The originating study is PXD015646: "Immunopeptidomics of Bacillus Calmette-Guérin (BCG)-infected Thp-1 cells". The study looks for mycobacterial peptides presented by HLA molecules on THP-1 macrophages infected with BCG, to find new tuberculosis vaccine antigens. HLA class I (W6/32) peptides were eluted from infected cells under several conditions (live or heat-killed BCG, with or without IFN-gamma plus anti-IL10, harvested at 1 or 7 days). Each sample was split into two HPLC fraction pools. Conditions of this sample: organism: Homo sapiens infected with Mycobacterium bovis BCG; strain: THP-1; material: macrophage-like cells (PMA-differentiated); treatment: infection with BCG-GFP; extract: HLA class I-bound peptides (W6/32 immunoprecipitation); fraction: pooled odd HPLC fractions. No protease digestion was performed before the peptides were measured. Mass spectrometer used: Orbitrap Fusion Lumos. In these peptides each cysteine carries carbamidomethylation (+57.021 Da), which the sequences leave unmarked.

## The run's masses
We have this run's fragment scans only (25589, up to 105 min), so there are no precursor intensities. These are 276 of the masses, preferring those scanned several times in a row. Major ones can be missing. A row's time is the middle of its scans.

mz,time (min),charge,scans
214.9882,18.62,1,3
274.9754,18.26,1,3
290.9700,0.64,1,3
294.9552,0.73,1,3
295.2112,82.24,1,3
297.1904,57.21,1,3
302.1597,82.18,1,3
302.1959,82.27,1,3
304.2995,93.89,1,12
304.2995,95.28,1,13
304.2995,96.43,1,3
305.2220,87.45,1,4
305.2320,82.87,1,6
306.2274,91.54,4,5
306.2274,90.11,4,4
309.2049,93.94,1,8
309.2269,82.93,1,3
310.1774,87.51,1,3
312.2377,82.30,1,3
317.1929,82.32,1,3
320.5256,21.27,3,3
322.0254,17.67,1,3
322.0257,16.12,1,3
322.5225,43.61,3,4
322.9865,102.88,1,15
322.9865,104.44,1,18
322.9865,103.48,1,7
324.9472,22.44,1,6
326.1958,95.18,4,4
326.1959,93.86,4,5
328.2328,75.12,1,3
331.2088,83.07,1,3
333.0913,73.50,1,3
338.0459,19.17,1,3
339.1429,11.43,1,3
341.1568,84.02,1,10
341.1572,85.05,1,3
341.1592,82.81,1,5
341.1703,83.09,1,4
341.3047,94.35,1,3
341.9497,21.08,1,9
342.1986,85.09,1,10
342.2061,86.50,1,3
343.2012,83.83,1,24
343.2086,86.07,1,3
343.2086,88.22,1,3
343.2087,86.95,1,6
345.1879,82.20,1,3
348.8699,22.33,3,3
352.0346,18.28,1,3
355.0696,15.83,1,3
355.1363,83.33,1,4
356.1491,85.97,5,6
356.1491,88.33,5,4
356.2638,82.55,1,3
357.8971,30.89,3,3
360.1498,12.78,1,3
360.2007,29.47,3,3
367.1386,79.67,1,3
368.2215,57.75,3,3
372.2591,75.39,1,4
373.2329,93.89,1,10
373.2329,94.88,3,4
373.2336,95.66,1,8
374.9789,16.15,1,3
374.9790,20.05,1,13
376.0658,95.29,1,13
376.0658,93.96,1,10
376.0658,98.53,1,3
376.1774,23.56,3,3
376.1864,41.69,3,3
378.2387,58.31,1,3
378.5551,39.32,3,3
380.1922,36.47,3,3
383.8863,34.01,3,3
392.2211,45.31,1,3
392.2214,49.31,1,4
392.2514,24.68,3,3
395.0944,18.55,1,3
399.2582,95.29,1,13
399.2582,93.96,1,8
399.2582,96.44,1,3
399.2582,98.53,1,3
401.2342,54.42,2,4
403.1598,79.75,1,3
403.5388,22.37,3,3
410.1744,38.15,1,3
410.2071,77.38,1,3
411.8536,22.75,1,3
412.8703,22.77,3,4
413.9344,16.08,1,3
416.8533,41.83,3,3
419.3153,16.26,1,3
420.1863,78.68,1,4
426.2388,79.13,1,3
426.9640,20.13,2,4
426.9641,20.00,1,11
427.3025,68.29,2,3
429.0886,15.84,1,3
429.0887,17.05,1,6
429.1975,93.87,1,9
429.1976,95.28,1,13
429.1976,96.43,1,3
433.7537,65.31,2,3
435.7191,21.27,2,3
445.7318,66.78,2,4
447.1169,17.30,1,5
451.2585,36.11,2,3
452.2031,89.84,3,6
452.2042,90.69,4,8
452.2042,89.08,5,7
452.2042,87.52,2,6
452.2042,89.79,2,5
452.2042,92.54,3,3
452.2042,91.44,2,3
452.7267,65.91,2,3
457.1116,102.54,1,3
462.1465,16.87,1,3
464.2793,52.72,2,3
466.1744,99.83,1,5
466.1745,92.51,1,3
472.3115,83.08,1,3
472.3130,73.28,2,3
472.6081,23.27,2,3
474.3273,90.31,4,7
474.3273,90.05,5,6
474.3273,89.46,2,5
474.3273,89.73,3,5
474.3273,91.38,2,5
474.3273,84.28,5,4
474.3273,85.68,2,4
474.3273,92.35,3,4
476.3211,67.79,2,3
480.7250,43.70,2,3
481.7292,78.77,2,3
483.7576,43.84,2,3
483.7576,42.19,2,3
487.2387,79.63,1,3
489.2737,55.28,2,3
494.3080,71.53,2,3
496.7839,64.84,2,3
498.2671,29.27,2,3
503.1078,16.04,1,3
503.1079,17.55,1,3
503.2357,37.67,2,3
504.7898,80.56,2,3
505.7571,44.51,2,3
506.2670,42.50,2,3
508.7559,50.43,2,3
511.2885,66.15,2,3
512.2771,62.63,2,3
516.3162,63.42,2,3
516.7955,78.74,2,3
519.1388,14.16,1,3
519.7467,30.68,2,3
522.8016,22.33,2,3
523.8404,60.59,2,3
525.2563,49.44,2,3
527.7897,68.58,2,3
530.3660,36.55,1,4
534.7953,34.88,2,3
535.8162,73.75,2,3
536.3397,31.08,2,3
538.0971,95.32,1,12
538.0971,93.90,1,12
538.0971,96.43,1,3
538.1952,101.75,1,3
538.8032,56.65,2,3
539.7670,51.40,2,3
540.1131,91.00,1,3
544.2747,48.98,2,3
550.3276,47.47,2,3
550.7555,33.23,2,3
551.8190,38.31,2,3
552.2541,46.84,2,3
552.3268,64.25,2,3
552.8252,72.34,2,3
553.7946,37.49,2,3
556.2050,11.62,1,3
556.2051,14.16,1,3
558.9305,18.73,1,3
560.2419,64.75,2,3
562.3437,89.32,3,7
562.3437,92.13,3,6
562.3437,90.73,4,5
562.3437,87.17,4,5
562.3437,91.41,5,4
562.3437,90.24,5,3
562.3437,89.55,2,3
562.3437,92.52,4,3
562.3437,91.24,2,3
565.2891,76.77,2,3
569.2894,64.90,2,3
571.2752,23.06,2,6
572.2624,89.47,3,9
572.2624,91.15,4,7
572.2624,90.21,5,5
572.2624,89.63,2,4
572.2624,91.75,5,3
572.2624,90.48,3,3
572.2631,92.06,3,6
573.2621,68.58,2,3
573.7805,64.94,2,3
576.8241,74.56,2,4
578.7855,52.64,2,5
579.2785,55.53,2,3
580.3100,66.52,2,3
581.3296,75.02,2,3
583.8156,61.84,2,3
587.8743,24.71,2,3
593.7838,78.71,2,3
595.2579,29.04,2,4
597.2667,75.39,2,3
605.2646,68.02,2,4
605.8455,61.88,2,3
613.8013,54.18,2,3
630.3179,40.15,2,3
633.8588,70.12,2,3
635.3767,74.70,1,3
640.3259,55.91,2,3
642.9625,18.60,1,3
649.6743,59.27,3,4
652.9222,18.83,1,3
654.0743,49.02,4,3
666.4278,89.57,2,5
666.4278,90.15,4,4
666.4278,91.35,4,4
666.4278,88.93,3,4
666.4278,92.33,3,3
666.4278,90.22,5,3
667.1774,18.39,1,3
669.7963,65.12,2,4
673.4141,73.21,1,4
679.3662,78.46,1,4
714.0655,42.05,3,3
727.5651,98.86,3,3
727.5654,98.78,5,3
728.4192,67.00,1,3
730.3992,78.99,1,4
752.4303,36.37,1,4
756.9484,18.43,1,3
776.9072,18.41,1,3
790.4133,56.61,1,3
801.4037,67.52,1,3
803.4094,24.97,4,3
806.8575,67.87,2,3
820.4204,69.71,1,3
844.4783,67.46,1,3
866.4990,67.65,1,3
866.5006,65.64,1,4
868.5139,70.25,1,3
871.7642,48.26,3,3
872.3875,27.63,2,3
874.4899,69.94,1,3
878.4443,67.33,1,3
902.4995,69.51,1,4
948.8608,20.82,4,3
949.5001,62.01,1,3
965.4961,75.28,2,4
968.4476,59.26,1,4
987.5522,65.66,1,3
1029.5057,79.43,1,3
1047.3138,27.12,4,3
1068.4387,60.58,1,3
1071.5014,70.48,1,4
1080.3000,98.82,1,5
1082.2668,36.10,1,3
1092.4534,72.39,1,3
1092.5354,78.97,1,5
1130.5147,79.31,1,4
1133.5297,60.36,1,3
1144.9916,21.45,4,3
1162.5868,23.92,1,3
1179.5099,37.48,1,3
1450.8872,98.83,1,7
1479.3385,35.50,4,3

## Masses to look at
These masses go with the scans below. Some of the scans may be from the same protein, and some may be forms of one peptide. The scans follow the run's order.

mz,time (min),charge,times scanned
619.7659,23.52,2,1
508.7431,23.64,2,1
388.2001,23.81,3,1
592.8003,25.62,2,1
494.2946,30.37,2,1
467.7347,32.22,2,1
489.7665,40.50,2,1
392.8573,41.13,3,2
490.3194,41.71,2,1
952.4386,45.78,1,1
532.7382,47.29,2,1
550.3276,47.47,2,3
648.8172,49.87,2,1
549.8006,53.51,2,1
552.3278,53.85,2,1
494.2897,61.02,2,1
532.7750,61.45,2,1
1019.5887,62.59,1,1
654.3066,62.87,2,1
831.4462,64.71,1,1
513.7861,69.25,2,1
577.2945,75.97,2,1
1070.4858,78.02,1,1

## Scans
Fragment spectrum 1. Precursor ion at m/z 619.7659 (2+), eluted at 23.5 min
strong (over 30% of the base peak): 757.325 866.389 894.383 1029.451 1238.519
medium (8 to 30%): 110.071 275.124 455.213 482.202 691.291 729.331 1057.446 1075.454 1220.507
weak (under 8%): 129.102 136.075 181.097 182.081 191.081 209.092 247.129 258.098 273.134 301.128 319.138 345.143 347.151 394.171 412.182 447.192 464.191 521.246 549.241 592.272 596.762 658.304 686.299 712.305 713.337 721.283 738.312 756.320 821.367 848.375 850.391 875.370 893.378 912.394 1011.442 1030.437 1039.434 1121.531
Peptide call: [Gln->pyro-Glu]-QPHHHHHYY
ID confidence: 0.99
Runners-up: none found
Explained peaks:
110.071 immonium H
136.075 immonium Y
181.097 a2
182.081 y1
191.081 b2-H2O
209.092 b2
345.143 y2
412.182 int. HHH
447.192 y6^2+
464.191 y3-H2O
482.202 y3
549.241 int. HHHH
729.331 a6
756.320 y5
757.325 b6
866.389 a7
893.378 y6
894.383 b7
1029.451 a8
1030.437 y7
1039.434 b8-H2O
1057.446 b8
1238.519 precursor

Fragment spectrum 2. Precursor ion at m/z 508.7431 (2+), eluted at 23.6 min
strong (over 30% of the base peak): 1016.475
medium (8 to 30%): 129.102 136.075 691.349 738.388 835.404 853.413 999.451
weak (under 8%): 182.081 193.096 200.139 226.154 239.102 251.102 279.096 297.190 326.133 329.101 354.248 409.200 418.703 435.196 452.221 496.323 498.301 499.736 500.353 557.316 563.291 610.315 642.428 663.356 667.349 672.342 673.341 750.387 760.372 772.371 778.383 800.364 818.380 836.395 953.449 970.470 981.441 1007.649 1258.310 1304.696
Peptide call: YDRKQSGY
ID confidence: 0.99
Runners-up: none found
Explained peaks:
136.075 immonium Y
182.081 y1
239.102 y2
251.102 a2
279.096 b2
326.133 y3
409.200 b7-H2O^2+
435.196 b3
499.736 precursor-H2O^2+
563.291 b4
663.356 a5
673.341 b5-H2O
691.349 b5
738.388 y6
750.387 a6
760.372 b6-H2O
778.383 b6
818.380 b7-NH3
835.404 b7
853.413 y7
1016.475 precursor

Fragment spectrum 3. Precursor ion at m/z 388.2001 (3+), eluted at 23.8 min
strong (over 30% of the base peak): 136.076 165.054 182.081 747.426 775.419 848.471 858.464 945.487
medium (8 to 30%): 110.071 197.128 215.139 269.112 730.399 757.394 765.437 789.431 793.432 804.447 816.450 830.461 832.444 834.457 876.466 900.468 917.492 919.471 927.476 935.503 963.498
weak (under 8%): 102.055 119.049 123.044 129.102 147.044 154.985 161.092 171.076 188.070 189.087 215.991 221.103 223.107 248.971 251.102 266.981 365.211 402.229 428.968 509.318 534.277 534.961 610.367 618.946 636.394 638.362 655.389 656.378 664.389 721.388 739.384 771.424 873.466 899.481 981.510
Peptide call: ELKREHTSY
ID confidence: 0.99
Runners-up: none found
Explained peaks:
102.055 a1
110.071 immonium H
136.076 immonium Y
182.081 y1
215.139 a2
251.102 y2-H2O
269.112 y2
509.318 b4-H2O
638.362 b5-H2O
656.378 b5
765.437 a6
775.419 b6-H2O
793.432 b6
876.466 b7-H2O
963.498 b8-H2O
981.510 b8

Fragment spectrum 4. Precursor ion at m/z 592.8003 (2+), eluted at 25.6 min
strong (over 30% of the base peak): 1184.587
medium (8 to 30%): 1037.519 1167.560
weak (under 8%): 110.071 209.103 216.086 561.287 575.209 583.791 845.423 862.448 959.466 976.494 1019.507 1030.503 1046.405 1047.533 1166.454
Peptide call: HANPSERARF
ID confidence: 0.90
Runners-up: none found
Explained peaks:
110.071 immonium H
209.103 b2
583.791 precursor-H2O^2+
845.423 y7-NH3
862.448 y7
959.466 y8-NH3
976.494 y8
1019.507 b9
1030.503 y9-NH3
1047.533 y9
1184.587 precursor

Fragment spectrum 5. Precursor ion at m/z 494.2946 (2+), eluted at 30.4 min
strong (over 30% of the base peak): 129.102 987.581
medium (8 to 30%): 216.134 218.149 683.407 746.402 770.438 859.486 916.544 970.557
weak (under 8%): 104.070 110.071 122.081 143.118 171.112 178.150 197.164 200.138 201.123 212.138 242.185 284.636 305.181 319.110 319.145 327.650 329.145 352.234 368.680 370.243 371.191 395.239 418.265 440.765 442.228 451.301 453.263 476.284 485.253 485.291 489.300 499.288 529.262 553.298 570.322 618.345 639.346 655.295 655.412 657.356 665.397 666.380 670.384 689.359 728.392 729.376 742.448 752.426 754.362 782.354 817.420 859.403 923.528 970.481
Peptide call: KLQEALSKA
ID confidence: 0.99
Runners-up: none found
Explained peaks:
200.138 y2-H2O
201.123 y2-NH3
218.149 y2
242.185 b2
305.181 y3
329.145 int. QEA
352.234 b3-H2O
370.243 b3
371.191 int. LQE
418.265 y4
440.765 b8-H2O^2+
442.228 int. LQEA
485.291 precursor-H2O^2+
489.300 y5
499.288 b4
553.298 b5-NH3
570.322 b5
618.345 y6
655.412 a6
665.397 b6-H2O
666.380 b6-NH3
683.407 b6
728.392 y7-H2O
729.376 y7-NH3
742.448 a7
746.402 y7
752.426 b7-H2O
770.438 b7
859.486 y8
987.581 precursor

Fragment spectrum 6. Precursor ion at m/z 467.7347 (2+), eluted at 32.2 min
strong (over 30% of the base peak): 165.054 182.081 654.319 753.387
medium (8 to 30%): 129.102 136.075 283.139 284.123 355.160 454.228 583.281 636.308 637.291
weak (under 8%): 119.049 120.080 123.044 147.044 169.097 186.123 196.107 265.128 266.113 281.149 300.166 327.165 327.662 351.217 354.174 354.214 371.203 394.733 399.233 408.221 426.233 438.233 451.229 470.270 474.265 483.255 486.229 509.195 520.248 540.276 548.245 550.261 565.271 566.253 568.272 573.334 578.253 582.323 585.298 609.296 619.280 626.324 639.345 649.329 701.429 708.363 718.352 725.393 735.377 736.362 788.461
Peptide call: NGKPADAVY
ID confidence: 0.98
Runners-up: none found
Explained peaks:
136.075 immonium Y
169.097 int. PA
182.081 y1
186.123 int. GK
281.149 y2
283.139 b3-NH3
284.123 int. PAD
300.166 b3
327.662 b7^2+
354.214 int. GKPA
355.160 int. PADA
451.229 b5-NH3
454.228 int. PADAV
565.271 b6-H2O
566.253 b6-NH3
583.281 b6
626.324 a7
636.308 b7-H2O
637.291 b7-NH3
654.319 b7
725.393 a8
735.377 b8-H2O
736.362 b8-NH3
753.387 b8

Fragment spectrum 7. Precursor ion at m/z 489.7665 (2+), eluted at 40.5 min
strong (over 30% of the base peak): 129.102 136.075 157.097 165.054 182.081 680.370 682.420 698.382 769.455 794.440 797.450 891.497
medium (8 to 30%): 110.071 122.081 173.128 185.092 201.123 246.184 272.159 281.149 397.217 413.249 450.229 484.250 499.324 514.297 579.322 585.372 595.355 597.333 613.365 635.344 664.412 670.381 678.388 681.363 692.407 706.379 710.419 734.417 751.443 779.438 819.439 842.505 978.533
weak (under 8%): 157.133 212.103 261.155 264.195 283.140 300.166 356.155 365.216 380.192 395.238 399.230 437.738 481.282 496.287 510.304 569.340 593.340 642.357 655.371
Peptide call: SPNGKLTVY
ID confidence: 0.99
Runners-up: none found
Explained peaks:
136.075 immonium Y
157.097 a2
173.128 int. TV-CO
182.081 y1
185.092 b2
201.123 int. TV
212.103 int. PN
281.149 y2
300.166 int. NGK
356.155 b4
397.217 int. PNGK
399.230 b8^2+
413.249 int. NGKL
437.738 y8-NH3^2+
484.250 b5
510.304 int. PNGKL
569.340 a6
579.322 b6-H2O
597.333 b6
680.370 b7-H2O
698.382 b7
769.455 a8
779.438 b8-H2O
794.440 y7
797.450 b8
891.497 y8

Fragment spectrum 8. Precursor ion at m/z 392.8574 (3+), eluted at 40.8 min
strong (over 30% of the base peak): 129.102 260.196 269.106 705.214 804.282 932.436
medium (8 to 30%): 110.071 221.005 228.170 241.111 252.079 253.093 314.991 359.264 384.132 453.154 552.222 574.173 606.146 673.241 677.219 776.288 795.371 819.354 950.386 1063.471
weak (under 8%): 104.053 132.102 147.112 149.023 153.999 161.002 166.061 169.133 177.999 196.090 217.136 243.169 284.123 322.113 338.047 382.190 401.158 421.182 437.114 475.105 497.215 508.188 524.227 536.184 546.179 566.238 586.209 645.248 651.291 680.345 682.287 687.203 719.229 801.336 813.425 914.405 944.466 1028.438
Peptide call: no peptide assigned

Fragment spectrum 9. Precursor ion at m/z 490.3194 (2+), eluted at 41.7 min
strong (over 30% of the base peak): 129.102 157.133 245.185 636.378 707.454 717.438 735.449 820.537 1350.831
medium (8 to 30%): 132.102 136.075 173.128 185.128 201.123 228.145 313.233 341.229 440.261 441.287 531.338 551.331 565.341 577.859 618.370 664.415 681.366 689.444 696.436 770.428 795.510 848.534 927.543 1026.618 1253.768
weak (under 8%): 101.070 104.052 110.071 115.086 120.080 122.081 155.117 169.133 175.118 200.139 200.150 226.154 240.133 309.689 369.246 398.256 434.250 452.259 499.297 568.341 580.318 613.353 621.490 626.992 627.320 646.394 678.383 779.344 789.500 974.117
Peptide call: ALVKHSVLL
ID confidence: 0.99
Runners-up: none found
Explained peaks:
110.071 immonium H
132.102 y1
157.133 a2
185.128 b2
245.185 y2
309.689 b6-H2O^2+
398.256 y7^2+
452.259 int. VKHS
531.338 b5-H2O
568.341 y5
618.370 b6-H2O
636.378 b6
696.436 y6
707.454 a7
717.438 b7-H2O
735.449 b7
795.510 y7
820.537 a8
848.534 b8

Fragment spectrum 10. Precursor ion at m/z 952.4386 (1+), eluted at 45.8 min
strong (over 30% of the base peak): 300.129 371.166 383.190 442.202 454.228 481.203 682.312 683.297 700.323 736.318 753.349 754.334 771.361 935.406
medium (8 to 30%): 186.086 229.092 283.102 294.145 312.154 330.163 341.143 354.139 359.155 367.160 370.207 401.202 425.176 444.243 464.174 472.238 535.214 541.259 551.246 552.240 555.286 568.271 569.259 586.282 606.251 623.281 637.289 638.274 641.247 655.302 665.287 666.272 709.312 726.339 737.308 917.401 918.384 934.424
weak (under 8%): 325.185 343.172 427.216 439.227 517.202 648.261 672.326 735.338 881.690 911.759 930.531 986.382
Peptide call: ESIAANNAY
ID confidence: 0.99
Runners-up: none found
Explained peaks:
186.086 int. AN
229.092 int. NN
300.129 int. ANN
330.163 b3
367.160 y3
370.207 int. IAAN
371.166 int. AANN
383.190 b4-H2O
401.202 b4
444.243 a5
454.228 b5-H2O
464.174 y4-NH3
472.238 b5
481.203 y4
535.214 y5-NH3
552.240 y5
568.271 b6-H2O
569.259 b6-NH3
586.282 b6
606.251 y6-NH3
623.281 y6
672.326 a7
682.312 b7-H2O
683.297 b7-NH3
700.323 b7
753.349 b8-H2O
754.334 b8-NH3
771.361 b8
934.424 precursor-H2O
935.406 precursor-NH3

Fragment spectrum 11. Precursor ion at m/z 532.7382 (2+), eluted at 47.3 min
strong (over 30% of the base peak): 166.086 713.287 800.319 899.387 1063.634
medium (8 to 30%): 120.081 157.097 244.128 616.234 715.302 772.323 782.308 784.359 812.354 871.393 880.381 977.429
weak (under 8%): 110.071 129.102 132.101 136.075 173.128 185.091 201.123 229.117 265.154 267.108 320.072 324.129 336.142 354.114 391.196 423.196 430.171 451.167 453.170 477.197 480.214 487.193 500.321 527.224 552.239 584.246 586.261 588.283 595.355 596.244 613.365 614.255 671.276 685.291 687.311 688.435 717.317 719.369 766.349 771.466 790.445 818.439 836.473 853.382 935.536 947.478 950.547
Peptide call: SPYEHGEVF
ID confidence: 0.99
Runners-up: none found
Explained peaks:
110.071 immonium H
120.081 immonium F
136.075 immonium Y
157.097 a2
166.086 y1
185.091 b2
201.123 int. EV-CO
229.117 int. EV
265.154 y2
267.108 int. EH
324.129 int. EHG
336.142 b6^2+
423.196 int. HGEV
430.171 int. YEH
453.170 int. EHGE
477.197 b4
480.214 y8-H2O^2+
487.193 int. YEHG
527.224 int. PYEH
584.246 int. PYEHG
586.261 a5
596.244 b5-H2O
614.255 b5
671.276 b6
713.287 int. PYEHGE
717.317 y6
772.323 a7
782.308 b7-H2O
800.319 b7
871.393 a8
880.381 y7
899.387 b8
977.429 y8

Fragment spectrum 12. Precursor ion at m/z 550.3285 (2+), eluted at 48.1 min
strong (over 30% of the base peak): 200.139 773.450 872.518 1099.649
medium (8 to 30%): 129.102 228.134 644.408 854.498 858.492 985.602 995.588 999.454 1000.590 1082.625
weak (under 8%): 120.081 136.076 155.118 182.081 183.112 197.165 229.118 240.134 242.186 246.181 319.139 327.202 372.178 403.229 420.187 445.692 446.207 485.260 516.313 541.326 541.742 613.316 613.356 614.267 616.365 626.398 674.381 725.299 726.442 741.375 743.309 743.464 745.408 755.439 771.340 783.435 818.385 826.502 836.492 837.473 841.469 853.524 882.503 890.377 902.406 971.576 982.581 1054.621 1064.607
Peptide call: NIVEKLREV
ID confidence: 0.99
Runners-up: none found
Explained peaks:
200.139 a2
228.134 b2
229.118 y2-H2O
242.186 int. KL
327.202 b3
403.229 y3
516.313 y4
541.326 precursor-H2O^2+
626.398 y5-H2O
644.408 y5
755.439 y6-H2O
773.450 y6
836.492 b7-NH3
853.524 b7
872.518 y7
985.602 y8
1099.649 precursor

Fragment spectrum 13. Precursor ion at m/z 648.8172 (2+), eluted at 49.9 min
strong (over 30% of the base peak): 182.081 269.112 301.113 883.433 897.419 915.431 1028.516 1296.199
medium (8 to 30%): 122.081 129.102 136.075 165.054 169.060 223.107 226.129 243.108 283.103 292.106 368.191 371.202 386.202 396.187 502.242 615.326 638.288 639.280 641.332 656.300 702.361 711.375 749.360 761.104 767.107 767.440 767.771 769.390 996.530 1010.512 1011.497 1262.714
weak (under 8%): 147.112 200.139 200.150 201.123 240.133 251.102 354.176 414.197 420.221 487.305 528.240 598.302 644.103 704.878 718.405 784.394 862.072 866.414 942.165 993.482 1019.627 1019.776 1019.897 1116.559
Peptide call: EGNINQKMISY
ID confidence: 0.99
Runners-up: none found
Explained peaks:
136.075 immonium Y
169.060 b2-H2O
182.081 y1
201.123 int. IS
243.108 int. NQ
251.102 y2-H2O
269.112 y2
283.103 b3-H2O
301.113 b3
371.202 int. NQK
386.202 a4
396.187 b4-H2O
414.197 b4
502.242 int. NQKM
528.240 b5
638.288 b6-H2O
641.332 y5
656.300 b6
769.390 y6
784.394 b7
883.433 y7
897.419 b8-H2O
915.431 b8
1010.512 b9-H2O
1011.497 b9-NH3
1028.516 b9

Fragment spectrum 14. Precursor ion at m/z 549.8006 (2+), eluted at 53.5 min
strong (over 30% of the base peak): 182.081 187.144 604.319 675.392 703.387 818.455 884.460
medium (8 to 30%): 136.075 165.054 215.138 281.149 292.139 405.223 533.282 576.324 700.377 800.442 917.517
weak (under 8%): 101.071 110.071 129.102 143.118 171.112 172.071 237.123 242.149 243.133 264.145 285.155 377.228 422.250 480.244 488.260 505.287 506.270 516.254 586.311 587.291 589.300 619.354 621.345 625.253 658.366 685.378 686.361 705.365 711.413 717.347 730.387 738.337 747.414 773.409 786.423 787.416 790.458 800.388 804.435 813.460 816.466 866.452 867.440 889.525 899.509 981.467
Peptide call: TLPGHIQAVY
ID confidence: 0.99
Runners-up: none found
Explained peaks:
101.071 immonium Q
110.071 immonium H
136.075 immonium Y
143.118 int. AV-CO
171.112 int. AV
182.081 y1
187.144 a2
215.138 b2
242.149 int. IQ
281.149 y2
292.139 int. PGH
405.223 int. LPGH
480.244 y4
488.260 b5-H2O
506.270 b5
533.282 int. PGHIQ
604.319 int. PGHIQA
619.354 b6
730.387 y6
747.414 b7
790.458 a8
800.442 b8-H2O
818.455 b8
867.440 y8-NH3
884.460 y8
889.525 a9
899.509 b9-H2O
917.517 b9

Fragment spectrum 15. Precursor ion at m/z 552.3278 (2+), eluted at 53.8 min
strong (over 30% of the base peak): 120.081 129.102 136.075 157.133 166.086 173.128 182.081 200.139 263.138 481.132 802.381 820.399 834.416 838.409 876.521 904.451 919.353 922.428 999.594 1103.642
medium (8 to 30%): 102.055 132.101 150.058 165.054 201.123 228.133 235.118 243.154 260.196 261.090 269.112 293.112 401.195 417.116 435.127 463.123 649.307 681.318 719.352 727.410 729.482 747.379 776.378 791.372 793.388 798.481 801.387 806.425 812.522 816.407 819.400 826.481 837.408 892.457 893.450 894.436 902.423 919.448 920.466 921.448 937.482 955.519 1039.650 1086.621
Peptide call: NLM[Oxidation]EIVKKL
ID confidence: 0.90
Runners-up: none found
Explained peaks:
102.055 immonium E
132.101 y1
200.139 a2
228.133 b2
260.196 y2
729.482 y6
812.522 y7-CH4SO
876.521 y7
955.519 b8-NH3
1103.642 precursor

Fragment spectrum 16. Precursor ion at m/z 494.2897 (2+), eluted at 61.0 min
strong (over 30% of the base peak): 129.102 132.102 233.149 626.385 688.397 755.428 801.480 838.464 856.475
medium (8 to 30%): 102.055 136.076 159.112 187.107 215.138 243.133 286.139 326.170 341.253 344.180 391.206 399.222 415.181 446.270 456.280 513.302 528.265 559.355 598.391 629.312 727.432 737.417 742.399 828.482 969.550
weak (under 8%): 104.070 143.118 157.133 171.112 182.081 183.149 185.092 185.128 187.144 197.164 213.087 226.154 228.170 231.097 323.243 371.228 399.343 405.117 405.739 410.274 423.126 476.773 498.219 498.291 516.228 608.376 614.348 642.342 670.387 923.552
Peptide call: KVIDGLETL
ID confidence: 0.98
Runners-up: none found
Explained peaks:
102.055 immonium E
132.102 y1
143.118 int. GL-CO
171.112 int. GL
213.087 int. ET-H2O
215.138 y2-H2O
228.170 b2
231.097 int. ET
233.149 y2
243.133 int. LE
286.139 int. IDG
323.243 b3-H2O
341.253 b3
344.180 y3-H2O
399.222 int. IDGL
415.181 int. DGLE
456.280 b4
513.302 b5
598.391 a6
608.376 b6-H2O
626.385 b6
629.312 y6-H2O
727.432 a7
737.417 b7-H2O
742.399 y7-H2O
755.428 b7
828.482 a8
838.464 b8-H2O
856.475 b8

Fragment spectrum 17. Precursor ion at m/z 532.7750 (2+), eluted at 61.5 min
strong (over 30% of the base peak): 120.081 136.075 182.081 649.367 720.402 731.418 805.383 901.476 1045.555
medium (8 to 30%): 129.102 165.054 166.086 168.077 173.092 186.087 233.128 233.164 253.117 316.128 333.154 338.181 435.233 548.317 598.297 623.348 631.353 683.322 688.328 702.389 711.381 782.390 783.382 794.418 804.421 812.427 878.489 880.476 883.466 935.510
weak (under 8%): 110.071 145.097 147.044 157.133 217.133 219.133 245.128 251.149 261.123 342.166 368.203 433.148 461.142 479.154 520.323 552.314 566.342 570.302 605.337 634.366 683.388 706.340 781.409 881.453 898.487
Peptide call: YPSIHITAY
ID confidence: 0.99
Runners-up: none found
Explained peaks:
110.071 immonium H
136.075 immonium Y
182.081 y1
233.128 a2
253.117 y2
261.123 b2
338.181 int. SIH
435.233 int. PSIH
548.317 int. PSIHI
570.302 a5
598.297 b5
649.367 int. PSIHIT
683.388 a6
711.381 b6
794.418 b7-H2O
804.421 y7
812.427 b7
883.466 b8
901.476 y8
Probable co-eluting peptide: QGFPNRVVF/2 at m/z 532.29, with y1 166.086, b2 186.087, b3 333.154, y4 520.323, y5 634.366, y6 731.418, y7 878.489, b8 898.487, y8 935.510

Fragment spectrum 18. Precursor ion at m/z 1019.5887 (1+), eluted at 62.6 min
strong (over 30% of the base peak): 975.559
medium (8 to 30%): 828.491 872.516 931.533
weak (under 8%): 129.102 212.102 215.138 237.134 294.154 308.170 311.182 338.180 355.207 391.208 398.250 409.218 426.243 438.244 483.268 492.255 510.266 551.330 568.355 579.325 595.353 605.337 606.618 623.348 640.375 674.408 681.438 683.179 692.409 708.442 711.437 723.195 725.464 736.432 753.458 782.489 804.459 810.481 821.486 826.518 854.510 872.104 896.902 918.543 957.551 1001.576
Peptide call: TPRATLITF
ID confidence: 0.99
Runners-up: none found
Explained peaks:
355.207 b3
398.250 a4
409.218 b4-NH3
426.243 b4
510.266 b5-NH3
623.348 b6-NH3
640.375 b6
725.464 a7
736.432 b7-NH3
753.458 b7
804.459 y7-NH3
821.486 y7
854.510 b8
918.543 y8
1001.576 precursor-H2O

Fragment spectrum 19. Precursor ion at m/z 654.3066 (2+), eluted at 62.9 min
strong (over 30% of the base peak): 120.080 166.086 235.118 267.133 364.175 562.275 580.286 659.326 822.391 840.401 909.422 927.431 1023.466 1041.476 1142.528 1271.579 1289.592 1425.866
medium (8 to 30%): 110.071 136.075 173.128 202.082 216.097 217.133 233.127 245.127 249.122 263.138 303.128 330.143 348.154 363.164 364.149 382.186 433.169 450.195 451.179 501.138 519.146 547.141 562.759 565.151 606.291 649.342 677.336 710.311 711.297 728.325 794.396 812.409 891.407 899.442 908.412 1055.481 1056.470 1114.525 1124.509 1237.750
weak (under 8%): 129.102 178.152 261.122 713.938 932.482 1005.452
Peptide call: HPFPTPYSNTF
ID confidence: 0.99
Runners-up: none found
Explained peaks:
110.071 immonium H
120.080 immonium F
136.075 immonium Y
166.086 y1
202.082 int. SN
216.097 int. NT
217.133 int. PF-CO
233.127 int. PY-CO
235.118 b2
245.127 int. PF
249.122 y2-H2O
261.122 int. PY
267.133 y2
303.128 int. SNT
330.143 int. PYS-H2O
348.154 int. PYS
363.164 y3-H2O
364.149 y3-NH3
364.175 b3-H2O
382.186 b3
450.195 y4-H2O
451.179 y4-NH3
562.275 b5-H2O
562.759 b10-H2O^2+
580.286 b5
649.342 a6
659.326 b6-H2O
677.336 b6
710.311 y6-H2O
711.297 y6-NH3
728.325 y6
812.409 a7
822.391 b7-H2O
840.401 b7
899.442 a8
908.412 y8-H2O
909.422 b8-H2O
927.431 b8
1023.466 b9-H2O
1041.476 b9
1055.481 y9-H2O
1056.470 y9-NH3
1114.525 a10
1124.509 b10-H2O
1142.528 b10

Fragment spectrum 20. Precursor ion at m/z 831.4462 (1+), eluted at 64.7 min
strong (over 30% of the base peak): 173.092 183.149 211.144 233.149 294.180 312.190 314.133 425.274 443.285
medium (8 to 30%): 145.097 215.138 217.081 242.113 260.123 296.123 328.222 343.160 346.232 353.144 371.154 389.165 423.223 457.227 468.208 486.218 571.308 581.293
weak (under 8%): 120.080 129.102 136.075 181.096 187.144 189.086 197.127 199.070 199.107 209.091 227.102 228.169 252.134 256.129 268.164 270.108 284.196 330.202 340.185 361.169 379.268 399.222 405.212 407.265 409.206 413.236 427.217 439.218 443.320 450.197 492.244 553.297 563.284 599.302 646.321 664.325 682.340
Peptide call: TASEPLTL
ID confidence: 0.95
Runners-up: none found
Explained peaks:
145.097 a2
173.092 b2
215.138 y2-H2O
233.149 y2
260.123 b3
294.180 int. PLT-H2O
296.123 int. SEP-H2O
312.190 int. PLT
314.133 int. SEP
328.222 y3-H2O
340.185 int. EPL
346.232 y3
361.169 a4
371.154 b4-H2O
389.165 b4
425.274 y4-H2O
427.217 int. SEPL
443.285 y4
468.208 b5-H2O
486.218 b5
571.308 a6
581.293 b6-H2O
599.302 b6
682.340 b7-H2O

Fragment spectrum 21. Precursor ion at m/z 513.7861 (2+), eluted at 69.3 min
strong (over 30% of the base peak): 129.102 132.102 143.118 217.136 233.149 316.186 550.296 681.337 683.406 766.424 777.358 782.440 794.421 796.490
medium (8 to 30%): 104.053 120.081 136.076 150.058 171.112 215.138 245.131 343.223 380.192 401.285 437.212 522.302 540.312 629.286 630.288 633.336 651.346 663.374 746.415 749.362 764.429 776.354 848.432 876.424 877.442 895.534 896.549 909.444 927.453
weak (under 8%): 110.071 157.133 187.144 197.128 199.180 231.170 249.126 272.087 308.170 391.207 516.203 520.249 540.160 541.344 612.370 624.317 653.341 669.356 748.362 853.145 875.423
Peptide call: MLLEHGITL
ID confidence: 0.99
Runners-up: none found
Explained peaks:
104.053 immonium M
110.071 immonium H
132.102 y1
143.118 int. GI-CO
171.112 int. GI
215.138 y2-H2O
217.136 a2
233.149 y2
245.131 b2
308.170 int. HGI
380.192 int. LEH
437.212 int. LEHG
522.302 y5-H2O
540.312 y5
624.317 b5
651.346 y6-H2O
653.341 a6
669.356 y6
681.337 b6
764.429 y7-H2O
766.424 a7
782.440 y7
794.421 b7

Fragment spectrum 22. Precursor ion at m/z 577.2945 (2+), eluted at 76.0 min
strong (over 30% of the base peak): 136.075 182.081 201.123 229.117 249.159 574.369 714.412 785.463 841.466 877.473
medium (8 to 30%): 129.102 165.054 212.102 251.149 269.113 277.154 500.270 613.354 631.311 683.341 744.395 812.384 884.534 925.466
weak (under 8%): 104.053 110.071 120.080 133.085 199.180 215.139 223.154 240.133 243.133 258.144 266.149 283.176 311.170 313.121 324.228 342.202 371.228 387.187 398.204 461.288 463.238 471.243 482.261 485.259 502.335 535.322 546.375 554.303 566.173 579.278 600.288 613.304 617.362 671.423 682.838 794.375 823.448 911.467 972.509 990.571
Peptide call: DLLEEKIMY
ID confidence: 0.99
Runners-up: none found
Explained peaks:
104.053 immonium M
136.075 immonium Y
182.081 y1
201.123 a2
229.117 b2
313.121 y2
342.202 b3
371.228 int. EKI
387.187 int. EEK
463.238 y7^2+
471.243 b4
485.259 int. LLEE
500.270 int. LEEK
554.303 y4
600.288 b5
683.341 y5
794.375 y6-H2O
812.384 y6
823.448 b7-H2O
841.466 b7
925.466 y7
972.509 b8
Probable co-eluting peptide: YLYPDITRL/2 at m/z 577.32, with b2 277.154, y4 502.335, y5 617.362, y6 714.412, y7 877.473

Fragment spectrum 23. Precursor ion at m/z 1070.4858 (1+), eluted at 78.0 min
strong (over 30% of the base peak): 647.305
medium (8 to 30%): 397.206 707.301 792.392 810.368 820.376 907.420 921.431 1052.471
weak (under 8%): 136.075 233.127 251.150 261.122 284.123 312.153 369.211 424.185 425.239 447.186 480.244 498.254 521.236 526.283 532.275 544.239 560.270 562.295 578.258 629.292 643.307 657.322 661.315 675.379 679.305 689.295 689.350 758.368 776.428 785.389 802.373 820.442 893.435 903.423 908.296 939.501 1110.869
Peptide call: YPYPGELTM
ID confidence: 0.99
Runners-up: none found
Explained peaks:
136.075 immonium Y
233.127 a2
261.122 b2
284.123 int. PGE
397.206 int. PGEL
424.185 b3
447.186 int. YPGE
498.254 int. PGELT
521.236 b4
544.239 int. PYPGE
578.258 b5
629.292 y6-H2O
647.305 y6
657.322 int. PYPGEL
679.305 a6
689.295 b6-H2O
707.301 b6
792.392 a7
802.373 b7-H2O
810.368 y7
820.376 b7
893.435 a8
903.423 b8-H2O
907.420 y8
921.431 b8
1052.471 precursor-H2O

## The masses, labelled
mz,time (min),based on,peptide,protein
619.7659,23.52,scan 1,[Gln->pyro-Glu]-QPHHHHHYY,NUFIP2
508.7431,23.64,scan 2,YDRKQSGY,RPL36A (or a close relative)
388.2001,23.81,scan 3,ELKREHTSY,SMC2
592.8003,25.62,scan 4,HANPSERARF,COPB1
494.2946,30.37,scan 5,KLQEALSKA,SECISBP2L
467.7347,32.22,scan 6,NGKPADAVY,G3BP1
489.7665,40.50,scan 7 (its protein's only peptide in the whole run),SPNGKLTVY,ARRB1 (rests on one peptide)
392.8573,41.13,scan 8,not assigned,-
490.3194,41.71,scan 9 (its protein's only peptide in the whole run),ALVKHSVLL,WEE1 (rests on one peptide)
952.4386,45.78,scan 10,ESIAANNAY,CIP2A
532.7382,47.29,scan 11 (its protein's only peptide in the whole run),SPYEHGEVF,CTPS1 (or a close relative) (rests on one peptide)
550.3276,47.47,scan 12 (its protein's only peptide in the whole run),NIVEKLREV,TRIM5 (rests on one peptide)
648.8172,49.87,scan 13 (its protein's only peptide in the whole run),EGNINQKMISY,ZNF780A (rests on one peptide)
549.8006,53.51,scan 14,TLPGHIQAVY,AP3D1
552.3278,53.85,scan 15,NLM[Oxidation]EIVKKL,AP3D1
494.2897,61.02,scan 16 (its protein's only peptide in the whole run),KVIDGLETL,PPIL3 (rests on one peptide)
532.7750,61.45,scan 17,YPSIHITAY,PREPL
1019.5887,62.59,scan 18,TPRATLITF,IGF2R
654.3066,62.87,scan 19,HPFPTPYSNTF,SECISBP2L
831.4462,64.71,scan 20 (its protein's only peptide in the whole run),TASEPLTL,NAT9 (rests on one peptide)
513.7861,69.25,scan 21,MLLEHGITL,PIKFYVE
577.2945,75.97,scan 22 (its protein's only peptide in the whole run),DLLEEKIMY,GNA14 (or a close relative) (rests on one peptide)
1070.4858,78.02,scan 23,YPYPGELTM,PRDM1

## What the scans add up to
- Scans 5 and 19: 2 peptides of Selenocysteine insertion sequence-binding protein 2-like (SECISBP2L, Q93073, Homo sapiens). These scans cover residues 124-134 and 471-479 of its 1101 residues.
- Scans 14 and 15: 2 peptides of AP-3 complex subunit delta-1 (AP3D1, O14617, Homo sapiens). These scans cover residues 372-380 and 513-522 of its 1153 residues.